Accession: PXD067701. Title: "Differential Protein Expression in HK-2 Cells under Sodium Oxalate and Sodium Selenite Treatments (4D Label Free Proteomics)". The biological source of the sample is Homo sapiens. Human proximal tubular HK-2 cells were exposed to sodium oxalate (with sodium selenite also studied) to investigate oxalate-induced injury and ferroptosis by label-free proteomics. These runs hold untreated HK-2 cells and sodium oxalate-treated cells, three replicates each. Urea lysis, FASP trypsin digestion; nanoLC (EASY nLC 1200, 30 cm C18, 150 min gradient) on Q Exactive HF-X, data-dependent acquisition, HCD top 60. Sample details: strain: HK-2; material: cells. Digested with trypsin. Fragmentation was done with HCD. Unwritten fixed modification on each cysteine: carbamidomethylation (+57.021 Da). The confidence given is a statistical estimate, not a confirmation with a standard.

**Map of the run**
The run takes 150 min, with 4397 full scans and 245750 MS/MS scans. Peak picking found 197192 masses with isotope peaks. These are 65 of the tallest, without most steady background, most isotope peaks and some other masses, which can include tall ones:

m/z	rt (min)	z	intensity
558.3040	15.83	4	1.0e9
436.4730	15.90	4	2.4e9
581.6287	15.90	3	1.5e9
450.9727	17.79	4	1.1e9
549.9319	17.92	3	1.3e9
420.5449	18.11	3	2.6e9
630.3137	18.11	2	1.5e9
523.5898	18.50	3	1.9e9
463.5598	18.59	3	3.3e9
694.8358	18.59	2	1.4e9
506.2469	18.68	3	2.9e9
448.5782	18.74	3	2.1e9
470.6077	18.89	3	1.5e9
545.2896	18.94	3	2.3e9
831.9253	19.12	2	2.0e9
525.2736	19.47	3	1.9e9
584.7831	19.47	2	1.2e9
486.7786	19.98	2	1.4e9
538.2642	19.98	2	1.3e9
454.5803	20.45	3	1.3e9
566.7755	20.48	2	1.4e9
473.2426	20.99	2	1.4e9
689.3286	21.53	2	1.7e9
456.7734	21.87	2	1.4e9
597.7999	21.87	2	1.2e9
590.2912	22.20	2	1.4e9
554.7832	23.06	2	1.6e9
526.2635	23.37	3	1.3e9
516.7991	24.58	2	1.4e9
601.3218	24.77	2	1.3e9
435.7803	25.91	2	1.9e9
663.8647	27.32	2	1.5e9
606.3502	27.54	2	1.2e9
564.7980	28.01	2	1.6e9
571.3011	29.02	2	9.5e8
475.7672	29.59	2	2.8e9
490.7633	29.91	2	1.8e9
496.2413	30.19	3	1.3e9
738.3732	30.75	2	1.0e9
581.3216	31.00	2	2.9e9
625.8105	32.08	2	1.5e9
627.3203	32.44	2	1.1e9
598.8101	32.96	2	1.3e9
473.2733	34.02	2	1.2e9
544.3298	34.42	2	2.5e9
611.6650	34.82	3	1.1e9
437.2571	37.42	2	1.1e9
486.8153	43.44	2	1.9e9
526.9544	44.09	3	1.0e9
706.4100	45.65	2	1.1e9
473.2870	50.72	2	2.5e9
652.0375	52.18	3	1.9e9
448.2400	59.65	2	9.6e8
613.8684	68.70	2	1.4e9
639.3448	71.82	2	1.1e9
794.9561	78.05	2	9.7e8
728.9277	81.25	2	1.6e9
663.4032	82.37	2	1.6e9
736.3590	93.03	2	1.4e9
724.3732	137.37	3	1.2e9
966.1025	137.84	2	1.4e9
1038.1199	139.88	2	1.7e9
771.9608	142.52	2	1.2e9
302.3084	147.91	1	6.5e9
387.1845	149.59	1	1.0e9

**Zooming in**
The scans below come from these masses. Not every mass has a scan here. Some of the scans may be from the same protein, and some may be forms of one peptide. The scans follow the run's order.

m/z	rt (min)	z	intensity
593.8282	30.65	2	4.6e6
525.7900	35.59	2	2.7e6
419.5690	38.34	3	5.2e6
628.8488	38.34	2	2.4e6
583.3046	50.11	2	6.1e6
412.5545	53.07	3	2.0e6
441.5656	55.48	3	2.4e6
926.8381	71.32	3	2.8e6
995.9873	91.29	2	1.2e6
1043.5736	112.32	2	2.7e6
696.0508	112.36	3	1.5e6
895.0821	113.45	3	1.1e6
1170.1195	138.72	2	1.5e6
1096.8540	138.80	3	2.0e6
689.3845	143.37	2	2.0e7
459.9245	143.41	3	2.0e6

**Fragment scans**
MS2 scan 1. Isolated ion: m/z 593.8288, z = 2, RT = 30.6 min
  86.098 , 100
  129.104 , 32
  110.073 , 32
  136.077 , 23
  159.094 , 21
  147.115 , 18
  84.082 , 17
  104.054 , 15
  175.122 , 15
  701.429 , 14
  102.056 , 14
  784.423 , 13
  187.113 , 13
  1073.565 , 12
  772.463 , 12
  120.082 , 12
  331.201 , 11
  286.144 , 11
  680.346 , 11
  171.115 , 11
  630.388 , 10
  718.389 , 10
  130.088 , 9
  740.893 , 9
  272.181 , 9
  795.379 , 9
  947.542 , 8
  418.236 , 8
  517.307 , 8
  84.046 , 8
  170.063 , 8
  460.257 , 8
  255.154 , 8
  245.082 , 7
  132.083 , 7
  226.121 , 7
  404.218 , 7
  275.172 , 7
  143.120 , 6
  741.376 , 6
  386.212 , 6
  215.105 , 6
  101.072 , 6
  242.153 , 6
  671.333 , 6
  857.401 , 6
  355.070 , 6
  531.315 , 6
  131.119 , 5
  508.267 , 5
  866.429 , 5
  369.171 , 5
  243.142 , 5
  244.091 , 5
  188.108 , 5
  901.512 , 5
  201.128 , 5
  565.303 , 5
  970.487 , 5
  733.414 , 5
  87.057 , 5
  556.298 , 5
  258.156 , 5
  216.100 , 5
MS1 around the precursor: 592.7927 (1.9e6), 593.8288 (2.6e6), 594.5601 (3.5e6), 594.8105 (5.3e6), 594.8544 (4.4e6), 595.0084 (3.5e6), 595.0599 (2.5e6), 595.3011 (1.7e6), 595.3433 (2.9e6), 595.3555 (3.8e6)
Interpreted peaks: 147.115 y1; 275.172 y2; 404.218 y3; 517.307 y4; 630.388 y5; 701.429 y6; 772.463 y7; 901.512 y8; 1073.565 y10; 171.115 b2; 286.144 b3; 129.104 y1-H2O; 130.088 y1-NH3; 386.212 y3-H2O; 143.120 a2; 84.046 E-H2O immonium; 84.082 K-NH3 immonium; 86.098 L/I immonium; 101.072 Q immonium; 102.056 E immonium
Suggested sequence: LGDEAALLEQK - high, 99%

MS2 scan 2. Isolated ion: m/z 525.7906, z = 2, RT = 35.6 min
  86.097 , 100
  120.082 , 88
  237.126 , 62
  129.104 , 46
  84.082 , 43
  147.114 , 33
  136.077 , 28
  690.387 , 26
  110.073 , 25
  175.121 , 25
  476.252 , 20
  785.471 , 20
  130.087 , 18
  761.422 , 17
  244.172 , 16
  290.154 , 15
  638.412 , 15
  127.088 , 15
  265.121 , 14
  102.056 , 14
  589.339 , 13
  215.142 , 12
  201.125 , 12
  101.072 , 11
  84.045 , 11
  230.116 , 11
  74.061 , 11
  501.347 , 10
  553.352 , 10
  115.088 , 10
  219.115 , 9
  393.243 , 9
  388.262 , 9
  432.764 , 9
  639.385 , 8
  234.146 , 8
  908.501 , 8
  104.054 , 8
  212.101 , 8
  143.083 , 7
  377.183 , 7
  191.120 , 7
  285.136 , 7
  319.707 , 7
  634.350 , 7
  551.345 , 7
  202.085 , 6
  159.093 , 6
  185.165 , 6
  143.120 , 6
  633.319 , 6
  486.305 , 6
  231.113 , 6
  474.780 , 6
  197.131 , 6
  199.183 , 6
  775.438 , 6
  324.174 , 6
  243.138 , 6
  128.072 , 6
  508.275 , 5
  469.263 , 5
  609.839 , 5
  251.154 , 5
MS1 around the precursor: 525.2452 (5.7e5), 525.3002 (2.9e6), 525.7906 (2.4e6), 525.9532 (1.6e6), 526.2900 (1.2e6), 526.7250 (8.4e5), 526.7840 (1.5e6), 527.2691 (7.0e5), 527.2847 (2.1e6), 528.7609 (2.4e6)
Interpreted peaks: 175.121 y1; 377.183 y3; 476.252 y4; 589.339 y5; 690.387 y6; 908.501 y8; 143.083 b2; 290.154 b3; 761.422 b8; 115.088 a2; 74.061 T immonium; 86.097 L/I immonium; 120.082 F immonium
Suggested sequence: AAFATLVSDR - high, 99%

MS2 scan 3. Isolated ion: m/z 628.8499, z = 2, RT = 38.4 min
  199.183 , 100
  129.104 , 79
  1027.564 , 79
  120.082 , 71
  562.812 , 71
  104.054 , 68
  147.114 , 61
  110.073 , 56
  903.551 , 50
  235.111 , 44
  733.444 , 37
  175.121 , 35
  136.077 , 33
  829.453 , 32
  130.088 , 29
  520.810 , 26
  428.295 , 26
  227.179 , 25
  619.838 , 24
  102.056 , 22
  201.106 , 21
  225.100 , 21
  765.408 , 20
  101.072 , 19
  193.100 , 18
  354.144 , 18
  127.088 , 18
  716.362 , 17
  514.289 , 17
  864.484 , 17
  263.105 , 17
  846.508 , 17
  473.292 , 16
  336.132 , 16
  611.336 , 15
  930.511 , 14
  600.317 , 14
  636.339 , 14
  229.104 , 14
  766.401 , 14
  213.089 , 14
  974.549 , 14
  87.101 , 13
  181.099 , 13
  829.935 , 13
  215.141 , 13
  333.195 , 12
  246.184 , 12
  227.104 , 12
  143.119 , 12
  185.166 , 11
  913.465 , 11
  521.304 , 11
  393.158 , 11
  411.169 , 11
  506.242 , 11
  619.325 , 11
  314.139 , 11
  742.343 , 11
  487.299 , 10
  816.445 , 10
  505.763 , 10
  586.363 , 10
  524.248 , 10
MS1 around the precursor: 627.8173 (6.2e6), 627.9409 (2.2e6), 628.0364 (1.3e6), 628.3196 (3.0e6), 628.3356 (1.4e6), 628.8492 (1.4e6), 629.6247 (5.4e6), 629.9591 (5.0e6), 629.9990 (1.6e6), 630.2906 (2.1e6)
Interpreted peaks: 175.121 y1; 473.292 y4; 586.363 y5; 733.444 y6; 846.508 y7; 903.551 y8; 520.810 y9 2+; 354.144 b3; 411.169 b4; 524.248 b5; 336.132 b3-H2O; 393.158 b4-H2O; 506.242 b5-H2O; 766.401 b7-H2O; 102.056 a1; 619.838 precursor-H2O 2+; 101.072 Q immonium; 110.073 H immonium; 120.082 F immonium
Suggested sequence: ESHGIFLGLQR - high, 99%

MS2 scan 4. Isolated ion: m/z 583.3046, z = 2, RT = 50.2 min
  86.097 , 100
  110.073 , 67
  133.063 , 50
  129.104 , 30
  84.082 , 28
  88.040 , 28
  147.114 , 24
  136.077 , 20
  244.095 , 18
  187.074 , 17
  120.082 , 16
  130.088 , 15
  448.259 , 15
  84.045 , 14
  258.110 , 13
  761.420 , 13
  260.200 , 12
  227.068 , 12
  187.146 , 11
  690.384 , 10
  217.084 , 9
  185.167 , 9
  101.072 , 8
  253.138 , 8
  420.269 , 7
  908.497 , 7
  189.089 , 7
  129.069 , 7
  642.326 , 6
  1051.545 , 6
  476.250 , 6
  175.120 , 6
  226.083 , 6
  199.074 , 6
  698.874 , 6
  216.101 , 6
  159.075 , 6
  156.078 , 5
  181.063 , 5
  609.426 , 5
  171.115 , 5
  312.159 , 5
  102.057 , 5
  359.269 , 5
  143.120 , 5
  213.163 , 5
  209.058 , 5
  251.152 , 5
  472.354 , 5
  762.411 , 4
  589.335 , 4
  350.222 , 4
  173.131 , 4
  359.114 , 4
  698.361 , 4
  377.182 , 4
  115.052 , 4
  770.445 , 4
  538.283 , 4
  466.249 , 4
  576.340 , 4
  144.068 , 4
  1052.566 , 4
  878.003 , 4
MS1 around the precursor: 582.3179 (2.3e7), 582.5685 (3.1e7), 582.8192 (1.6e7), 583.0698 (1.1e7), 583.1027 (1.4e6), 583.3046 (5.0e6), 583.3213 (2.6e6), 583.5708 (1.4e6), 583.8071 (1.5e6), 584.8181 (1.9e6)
Compared with scan 2, this peptide measures about 115.03 Da heavier. Shared peaks include that scan's y1, y3, y4, y5, y6 and y8. Moved by the same mass: scan 2's b2 to 258.110 (b3 here).
Interpreted peaks: 175.120 y1; 377.182 y3; 476.250 y4; 589.335 y5; 690.384 y6; 761.420 y7; 908.497 y8; 187.074 b2; 258.110 b3; 88.040 a1; 159.075 a2; 86.097 L/I immonium; 120.082 F immonium
Suggested sequence: DAAFATLVSDR - high, 99%

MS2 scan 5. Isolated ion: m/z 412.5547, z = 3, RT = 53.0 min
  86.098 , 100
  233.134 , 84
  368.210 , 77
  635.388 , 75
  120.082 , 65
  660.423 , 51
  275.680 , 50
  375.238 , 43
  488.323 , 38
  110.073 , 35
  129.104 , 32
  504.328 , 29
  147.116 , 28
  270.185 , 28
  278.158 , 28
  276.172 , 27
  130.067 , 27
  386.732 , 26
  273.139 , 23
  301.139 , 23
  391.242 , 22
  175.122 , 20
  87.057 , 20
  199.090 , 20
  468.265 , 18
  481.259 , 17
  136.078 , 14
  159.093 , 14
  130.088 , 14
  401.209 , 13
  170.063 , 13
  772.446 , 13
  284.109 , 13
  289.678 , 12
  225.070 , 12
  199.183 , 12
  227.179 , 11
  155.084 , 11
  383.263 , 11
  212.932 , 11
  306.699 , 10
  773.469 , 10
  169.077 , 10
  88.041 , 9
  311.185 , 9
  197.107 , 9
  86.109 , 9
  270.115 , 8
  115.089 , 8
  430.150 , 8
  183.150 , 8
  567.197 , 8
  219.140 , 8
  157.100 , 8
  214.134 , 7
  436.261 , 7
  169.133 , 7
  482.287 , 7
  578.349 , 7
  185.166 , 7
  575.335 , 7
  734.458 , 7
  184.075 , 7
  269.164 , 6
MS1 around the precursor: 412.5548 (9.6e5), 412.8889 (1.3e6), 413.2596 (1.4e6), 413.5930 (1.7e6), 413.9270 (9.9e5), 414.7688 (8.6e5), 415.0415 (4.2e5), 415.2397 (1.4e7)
Interpreted peaks: 175.122 y1; 276.172 y2; 375.238 y3; 488.323 y4; 635.388 y5; 772.446 y6; 386.732 y6 2+; 468.265 y7 2+; 284.109 b2-NH3; 87.057 a1; 273.139 a2; 86.098 L/I immonium; 110.073 H immonium; 120.082 F immonium; 136.078 Y immonium; 159.093 W immonium
Suggested sequence: NWYHFLVTR - high, 99%

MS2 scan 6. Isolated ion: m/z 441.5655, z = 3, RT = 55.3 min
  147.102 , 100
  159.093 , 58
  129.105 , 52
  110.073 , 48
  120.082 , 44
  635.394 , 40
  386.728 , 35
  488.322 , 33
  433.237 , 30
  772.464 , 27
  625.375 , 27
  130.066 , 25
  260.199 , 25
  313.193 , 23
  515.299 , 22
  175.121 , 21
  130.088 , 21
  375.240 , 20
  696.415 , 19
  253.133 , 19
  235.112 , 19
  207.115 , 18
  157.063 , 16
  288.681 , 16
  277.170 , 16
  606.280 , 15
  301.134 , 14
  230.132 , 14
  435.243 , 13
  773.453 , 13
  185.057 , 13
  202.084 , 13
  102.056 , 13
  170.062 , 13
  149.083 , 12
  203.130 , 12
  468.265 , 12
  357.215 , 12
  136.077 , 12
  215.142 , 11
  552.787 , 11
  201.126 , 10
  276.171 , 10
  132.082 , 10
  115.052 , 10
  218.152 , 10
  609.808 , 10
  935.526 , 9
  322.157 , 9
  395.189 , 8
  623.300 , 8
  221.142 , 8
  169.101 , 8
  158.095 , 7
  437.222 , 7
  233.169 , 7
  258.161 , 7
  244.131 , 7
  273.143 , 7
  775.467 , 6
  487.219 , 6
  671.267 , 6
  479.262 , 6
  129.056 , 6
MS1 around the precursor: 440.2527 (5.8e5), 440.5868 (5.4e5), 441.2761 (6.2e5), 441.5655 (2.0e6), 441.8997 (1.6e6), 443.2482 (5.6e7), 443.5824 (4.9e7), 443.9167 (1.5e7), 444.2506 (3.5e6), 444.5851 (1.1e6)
Against scan 5, the neutral mass is about 87.03 Da heavier. Recurring here: scan 5's y1, y2, y3, y4, y5, y6, y6 2+ and y7 2+.
Interpreted peaks: 175.121 y1; 276.171 y2; 375.240 y3; 488.322 y4; 635.394 y5; 772.464 y6; 386.728 y6 2+; 935.526 y7; 468.265 y7 2+; 202.084 b2; 158.095 y1-NH3; 258.161 y2-H2O; 552.787 y8-NH3 2+; 609.808 y9-NH3 2+; 185.057 b2-NH3; 671.267 b5-NH3; 110.073 H immonium; 120.082 F immonium; 136.077 Y immonium; 159.093 W immonium
Suggested sequence: SNWYHFLVTR - high, 99%

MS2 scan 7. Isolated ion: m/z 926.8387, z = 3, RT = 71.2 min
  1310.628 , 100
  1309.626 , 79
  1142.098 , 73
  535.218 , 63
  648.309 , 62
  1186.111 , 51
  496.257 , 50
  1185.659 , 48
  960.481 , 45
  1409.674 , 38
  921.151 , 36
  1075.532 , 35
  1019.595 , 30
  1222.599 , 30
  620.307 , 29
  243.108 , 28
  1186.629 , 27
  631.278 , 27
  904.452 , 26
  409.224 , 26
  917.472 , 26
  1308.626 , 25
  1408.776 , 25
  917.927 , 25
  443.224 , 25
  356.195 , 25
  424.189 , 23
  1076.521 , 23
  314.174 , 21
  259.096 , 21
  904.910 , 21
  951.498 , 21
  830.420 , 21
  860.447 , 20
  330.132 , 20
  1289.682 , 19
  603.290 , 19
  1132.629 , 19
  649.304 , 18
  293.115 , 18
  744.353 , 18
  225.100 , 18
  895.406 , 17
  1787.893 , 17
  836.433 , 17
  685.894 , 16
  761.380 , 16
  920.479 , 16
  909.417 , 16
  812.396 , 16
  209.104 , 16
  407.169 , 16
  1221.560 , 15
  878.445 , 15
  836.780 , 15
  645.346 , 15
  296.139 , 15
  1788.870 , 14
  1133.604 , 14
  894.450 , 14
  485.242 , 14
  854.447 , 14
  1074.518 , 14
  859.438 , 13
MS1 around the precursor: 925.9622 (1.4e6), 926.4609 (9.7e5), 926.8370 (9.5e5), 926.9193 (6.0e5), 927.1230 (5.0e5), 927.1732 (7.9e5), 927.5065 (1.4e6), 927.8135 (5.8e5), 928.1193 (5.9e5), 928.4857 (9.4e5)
Interpreted peaks: 685.894 y11 2+; 1787.893 y16; 894.450 y16 2+; 1142.098 y21 2+; 836.433 y23 3+; 1289.682 y24 2+; 409.224 b4; 496.257 b5; 1186.629 b23 2+; 1133.604 y21-NH3 2+; 860.447 b9-H2O; 921.151 precursor-NH3 3+
Suggested sequence: TVAHSPTALISGGTDTHLVFRPLMEK - low, 60%; else other - low, 40%

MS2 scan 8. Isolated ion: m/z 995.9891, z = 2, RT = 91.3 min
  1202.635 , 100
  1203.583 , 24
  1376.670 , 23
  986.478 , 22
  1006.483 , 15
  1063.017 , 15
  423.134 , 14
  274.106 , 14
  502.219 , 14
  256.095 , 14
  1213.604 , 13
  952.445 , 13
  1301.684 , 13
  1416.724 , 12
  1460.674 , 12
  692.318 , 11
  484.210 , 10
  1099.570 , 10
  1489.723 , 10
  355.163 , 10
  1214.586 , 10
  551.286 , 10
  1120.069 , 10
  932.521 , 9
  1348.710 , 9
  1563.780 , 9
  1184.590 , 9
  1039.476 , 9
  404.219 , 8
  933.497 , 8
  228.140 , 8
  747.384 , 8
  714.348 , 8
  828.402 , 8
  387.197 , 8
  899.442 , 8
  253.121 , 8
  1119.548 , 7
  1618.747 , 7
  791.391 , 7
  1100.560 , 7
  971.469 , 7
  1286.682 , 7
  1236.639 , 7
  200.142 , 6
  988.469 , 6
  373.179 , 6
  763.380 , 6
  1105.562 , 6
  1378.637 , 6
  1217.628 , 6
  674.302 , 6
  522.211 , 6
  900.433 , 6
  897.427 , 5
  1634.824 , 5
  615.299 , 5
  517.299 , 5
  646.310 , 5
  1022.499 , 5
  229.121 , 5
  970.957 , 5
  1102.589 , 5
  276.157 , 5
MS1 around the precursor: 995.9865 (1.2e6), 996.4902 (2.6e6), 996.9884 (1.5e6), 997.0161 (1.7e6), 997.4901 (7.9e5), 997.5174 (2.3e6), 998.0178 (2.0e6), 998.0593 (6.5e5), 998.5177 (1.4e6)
Interpreted peaks: 276.157 y2; 404.219 y3; 551.286 y4; 714.348 y5; 828.402 y6; 899.442 y7; 986.478 y8; 1099.570 y9; 1213.604 y10; 1376.670 y11; 1489.723 y12; 1618.747 y13; 274.106 b3; 373.179 b4; 502.219 b5; 615.299 b6; 387.197 y3-NH3; 256.095 b3-H2O; 355.163 b4-H2O; 484.210 b5-H2O; 988.469 b9-NH3
Suggested sequence: DGTVEIYNLSANYFQEK - high, 99%

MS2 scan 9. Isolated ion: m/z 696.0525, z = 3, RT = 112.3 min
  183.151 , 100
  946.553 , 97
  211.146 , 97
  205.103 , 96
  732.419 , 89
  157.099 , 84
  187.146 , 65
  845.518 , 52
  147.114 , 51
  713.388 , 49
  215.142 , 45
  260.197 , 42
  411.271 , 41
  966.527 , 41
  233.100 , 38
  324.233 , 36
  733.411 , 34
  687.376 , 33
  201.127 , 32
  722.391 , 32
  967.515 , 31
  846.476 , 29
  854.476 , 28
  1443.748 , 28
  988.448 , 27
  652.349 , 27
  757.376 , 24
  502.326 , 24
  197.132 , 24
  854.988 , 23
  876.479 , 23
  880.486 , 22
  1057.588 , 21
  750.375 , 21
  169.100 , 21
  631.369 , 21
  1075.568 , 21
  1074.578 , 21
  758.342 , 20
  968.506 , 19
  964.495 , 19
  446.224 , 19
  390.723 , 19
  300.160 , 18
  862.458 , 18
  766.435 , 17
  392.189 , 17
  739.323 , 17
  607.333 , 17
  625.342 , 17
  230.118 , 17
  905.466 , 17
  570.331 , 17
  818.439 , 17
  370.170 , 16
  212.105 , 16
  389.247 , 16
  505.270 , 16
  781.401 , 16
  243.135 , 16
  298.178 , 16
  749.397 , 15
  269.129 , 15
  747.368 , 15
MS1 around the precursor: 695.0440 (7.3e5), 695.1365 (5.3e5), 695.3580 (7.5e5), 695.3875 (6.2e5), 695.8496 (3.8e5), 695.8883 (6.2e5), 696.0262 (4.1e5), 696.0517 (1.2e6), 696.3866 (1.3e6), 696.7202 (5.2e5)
Interpreted peaks: 147.114 y1; 260.197 y2; 389.247 y3; 502.326 y4; 631.369 y5; 732.419 y6; 946.553 y8; 722.391 y13 2+; 233.100 b2; 1057.588 y9-NH3; 713.388 y13-H2O 2+; 625.342 b6-H2O; 205.103 a2; 298.178 internal-LSP; 324.233 internal-PIL
Suggested sequence: TMPILSPGNTQTLTELELK - fairly high, 90%

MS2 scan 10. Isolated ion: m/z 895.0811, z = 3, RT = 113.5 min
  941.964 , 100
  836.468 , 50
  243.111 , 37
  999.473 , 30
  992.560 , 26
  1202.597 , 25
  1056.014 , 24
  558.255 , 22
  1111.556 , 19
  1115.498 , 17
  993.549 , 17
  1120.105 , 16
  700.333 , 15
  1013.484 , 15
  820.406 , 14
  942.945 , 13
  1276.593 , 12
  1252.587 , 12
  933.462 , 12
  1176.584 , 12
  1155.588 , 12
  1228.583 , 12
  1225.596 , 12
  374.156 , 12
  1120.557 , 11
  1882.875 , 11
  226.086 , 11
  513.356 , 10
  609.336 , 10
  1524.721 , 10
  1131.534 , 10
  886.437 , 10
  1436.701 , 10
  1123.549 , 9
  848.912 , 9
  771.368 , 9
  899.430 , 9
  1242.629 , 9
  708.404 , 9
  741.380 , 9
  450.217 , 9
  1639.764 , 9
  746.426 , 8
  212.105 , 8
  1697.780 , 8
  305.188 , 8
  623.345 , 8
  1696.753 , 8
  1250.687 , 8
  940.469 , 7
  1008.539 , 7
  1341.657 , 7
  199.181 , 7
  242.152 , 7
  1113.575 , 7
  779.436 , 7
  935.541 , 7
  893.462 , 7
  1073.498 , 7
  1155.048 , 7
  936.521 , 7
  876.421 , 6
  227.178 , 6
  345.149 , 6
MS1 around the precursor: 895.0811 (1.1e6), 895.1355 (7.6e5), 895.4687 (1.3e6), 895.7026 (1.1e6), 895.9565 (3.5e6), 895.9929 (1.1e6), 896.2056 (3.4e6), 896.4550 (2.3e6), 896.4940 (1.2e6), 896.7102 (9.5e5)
Interpreted peaks: 623.345 y5; 1013.484 y8; 1639.764 y14; 820.406 y14 2+; 848.912 y15 2+; 1882.875 y16; 941.964 y16 2+; 999.473 y17 2+; 243.111 b2; 374.156 b3; 1524.721 y13-H2O; 226.086 b2-NH3
Suggested sequence: NQMYFDWGPGEMLVCETSFNKK as its M+2 isotope - fairly high, 90%

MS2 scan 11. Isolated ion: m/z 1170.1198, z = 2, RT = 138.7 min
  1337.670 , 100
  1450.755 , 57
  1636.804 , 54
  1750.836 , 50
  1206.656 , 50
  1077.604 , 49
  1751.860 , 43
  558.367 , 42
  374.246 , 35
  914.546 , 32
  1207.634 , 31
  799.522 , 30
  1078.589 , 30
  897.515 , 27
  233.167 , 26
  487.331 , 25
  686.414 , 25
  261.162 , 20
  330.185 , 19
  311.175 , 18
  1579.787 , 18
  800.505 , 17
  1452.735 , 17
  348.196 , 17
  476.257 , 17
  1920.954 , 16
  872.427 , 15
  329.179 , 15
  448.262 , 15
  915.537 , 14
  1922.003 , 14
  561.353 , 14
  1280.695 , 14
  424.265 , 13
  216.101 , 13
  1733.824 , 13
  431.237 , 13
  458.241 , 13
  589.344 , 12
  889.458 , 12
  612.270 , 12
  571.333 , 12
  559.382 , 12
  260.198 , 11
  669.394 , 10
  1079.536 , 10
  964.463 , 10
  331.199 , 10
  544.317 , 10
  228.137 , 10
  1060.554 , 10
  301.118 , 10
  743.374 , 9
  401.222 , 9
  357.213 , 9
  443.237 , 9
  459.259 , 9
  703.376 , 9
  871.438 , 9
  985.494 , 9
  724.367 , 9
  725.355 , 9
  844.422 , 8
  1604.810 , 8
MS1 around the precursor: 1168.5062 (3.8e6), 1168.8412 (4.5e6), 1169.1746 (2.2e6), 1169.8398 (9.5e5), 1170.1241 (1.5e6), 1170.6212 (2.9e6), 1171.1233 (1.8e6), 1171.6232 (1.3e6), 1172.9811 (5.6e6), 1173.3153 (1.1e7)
Interpreted peaks: 260.198 y2; 374.246 y3; 487.331 y4; 558.367 y5; 686.414 y6; 799.522 y7; 914.546 y8; 1077.604 y9; 1206.656 y10; 1337.670 y11; 1450.755 y12; 1579.787 y13; 1636.804 y14; 1750.836 y15; 1920.954 y17; 261.162 b2; 348.196 b3; 476.257 b5; 589.344 b6; 703.376 b7; 889.458 b9; 357.213 y3-NH3; 669.394 y6-NH3; 897.515 y8-NH3; 1060.554 y9-NH3; 1733.824 y15-NH3; 330.185 b3-H2O; 401.222 b4-H2O; 458.241 b5-H2O; 571.333 b6-H2O; 743.374 b8-NH3; 871.438 b9-H2O; 872.427 b9-NH3; 985.494 b10-NH3; 233.167 a2; 448.262 a5; 216.101 internal-SAG; 228.137 internal-LN; 301.118 internal-NGE
Suggested sequence: LFSAGLNGEIMEYDLQALNIK - high, 99%

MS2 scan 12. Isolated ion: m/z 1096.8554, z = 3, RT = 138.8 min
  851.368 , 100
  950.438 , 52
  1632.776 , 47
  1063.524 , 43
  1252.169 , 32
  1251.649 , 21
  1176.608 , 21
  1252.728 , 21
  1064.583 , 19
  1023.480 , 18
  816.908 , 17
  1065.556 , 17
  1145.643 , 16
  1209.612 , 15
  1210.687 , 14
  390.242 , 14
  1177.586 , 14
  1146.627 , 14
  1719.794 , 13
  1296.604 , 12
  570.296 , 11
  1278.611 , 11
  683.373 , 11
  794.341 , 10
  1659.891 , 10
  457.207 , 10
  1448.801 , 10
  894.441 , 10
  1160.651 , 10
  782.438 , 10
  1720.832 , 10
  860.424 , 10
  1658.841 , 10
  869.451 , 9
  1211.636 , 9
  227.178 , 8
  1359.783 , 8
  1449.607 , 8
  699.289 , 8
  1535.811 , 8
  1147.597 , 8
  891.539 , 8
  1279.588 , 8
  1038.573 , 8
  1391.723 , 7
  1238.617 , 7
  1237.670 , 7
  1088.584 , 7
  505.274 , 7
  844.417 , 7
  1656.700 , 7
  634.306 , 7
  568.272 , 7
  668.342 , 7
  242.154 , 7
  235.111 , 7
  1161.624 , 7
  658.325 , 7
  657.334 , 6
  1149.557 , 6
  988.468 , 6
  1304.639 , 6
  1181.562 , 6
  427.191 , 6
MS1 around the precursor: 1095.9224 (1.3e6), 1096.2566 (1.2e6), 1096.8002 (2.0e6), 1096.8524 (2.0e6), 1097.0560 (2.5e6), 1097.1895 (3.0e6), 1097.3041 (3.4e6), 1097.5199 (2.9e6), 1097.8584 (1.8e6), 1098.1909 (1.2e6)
Interpreted peaks: 390.242 y4; 505.274 y5; 634.306 y6; 794.341 y7; 851.368 y8; 950.438 y9; 1063.524 y10; 1176.608 y11; 1304.639 y12; 1391.723 y13; 1632.776 y16; 816.908 y16 2+; 860.424 y17 2+; 1238.617 y24 2+; 235.111 b2; 699.289 b6; 1023.480 b10; 1296.604 b12; 1656.700 b16; 988.468 y20-NH3 2+; 1181.562 y23-NH3 2+; 227.178 internal-LL; 242.154 internal-QL; 457.207 internal-PSGSQ; 570.296 internal-PSGSQL
Suggested sequence: YAMDAFGGPIWSMAASPSGSQLLVGCEDGSVK - fairly high, 90%

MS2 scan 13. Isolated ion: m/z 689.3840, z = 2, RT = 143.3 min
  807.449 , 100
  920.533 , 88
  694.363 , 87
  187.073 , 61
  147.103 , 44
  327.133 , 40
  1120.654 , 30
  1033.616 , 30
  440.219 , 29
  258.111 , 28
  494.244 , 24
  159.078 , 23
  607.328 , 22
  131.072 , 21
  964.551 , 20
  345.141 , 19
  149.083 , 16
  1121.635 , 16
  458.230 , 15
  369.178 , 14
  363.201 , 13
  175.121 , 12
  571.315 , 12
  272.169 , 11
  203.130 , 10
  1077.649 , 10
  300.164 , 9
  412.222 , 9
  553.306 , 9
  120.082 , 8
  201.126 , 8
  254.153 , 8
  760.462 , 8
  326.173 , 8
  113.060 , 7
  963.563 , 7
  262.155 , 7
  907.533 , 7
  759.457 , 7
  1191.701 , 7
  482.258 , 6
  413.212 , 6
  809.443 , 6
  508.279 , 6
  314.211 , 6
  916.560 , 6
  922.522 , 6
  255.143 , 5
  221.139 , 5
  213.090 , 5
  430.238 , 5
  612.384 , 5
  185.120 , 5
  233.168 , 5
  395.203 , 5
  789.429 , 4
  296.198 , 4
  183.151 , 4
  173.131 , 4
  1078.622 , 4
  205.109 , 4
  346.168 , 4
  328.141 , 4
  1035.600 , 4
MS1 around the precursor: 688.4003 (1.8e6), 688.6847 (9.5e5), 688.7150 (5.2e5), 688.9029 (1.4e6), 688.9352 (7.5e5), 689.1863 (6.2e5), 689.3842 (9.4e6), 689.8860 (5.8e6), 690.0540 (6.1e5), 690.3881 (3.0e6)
Interpreted peaks: 175.121 y1; 262.155 y2; 363.201 y3; 494.244 y4; 607.328 y5; 694.363 y6; 807.449 y7; 920.533 y8; 1033.616 y9; 1120.654 y10; 1191.701 y11; 187.073 b2; 258.111 b3; 345.141 b4; 458.230 b5; 571.315 b6; 789.429 y7-H2O; 327.133 b4-H2O; 440.219 b5-H2O; 553.306 b6-H2O; 159.078 a2; 430.238 a5; 173.131 internal-SL-CO; 201.126 internal-SL; 296.198 internal-SLL-H2O; 314.211 internal-SLL
Suggested sequence: DAASLLLSLMTSR - high, 99%

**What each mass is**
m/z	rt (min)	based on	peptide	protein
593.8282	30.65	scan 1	LGDEAALLEQK	NUP85
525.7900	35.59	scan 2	AAFATLVSDR	NUP85
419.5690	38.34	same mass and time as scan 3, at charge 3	ESHGIFLGLQR	NUP85
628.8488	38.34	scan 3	ESHGIFLGLQR	NUP85
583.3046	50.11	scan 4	DAAFATLVSDR	NUP85
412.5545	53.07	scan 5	NWYHFLVTR	NUP85
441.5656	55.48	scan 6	SNWYHFLVTR	NUP85
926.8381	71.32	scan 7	TVAHSPTALISGGTDTHLVFRPLMEK (uncertain)	UTP4, if the peptide is right
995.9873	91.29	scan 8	DGTVEIYNLSANYFQEK	UTP4
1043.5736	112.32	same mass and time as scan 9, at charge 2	TMPILSPGNTQTLTELELK	NUP85
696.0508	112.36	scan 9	TMPILSPGNTQTLTELELK	NUP85
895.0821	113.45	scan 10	NQMYFDWGPGEMLVCETSFNKK as its M+2 isotope	NUP85
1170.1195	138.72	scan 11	LFSAGLNGEIMEYDLQALNIK	UTP4
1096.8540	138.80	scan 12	YAMDAFGGPIWSMAASPSGSQLLVGCEDGSVK	UTP4
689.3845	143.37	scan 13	DAASLLLSLMTSR	NUP85
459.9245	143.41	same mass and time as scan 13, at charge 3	DAASLLLSLMTSR	NUP85

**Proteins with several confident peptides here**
- Scans 1, 2, 3, 4, 5, 6, 9, 10 and 13: 9 peptides of Nuclear pore complex protein Nup85 (NUP85, Q9BW27). These scans cover residues 21-42, 74-84, 239-257, 288-298, 302-311, 495-505 and 555-567 of its 656 residues.
- Scans 8, 11 and 12: 3 peptides of U3 small nucleolar RNA-associated protein 4 homolog (UTP4, Q969X6). These scans cover residues 37-53 and 74-126 of its 686 residues. Scan 7 may belong here too.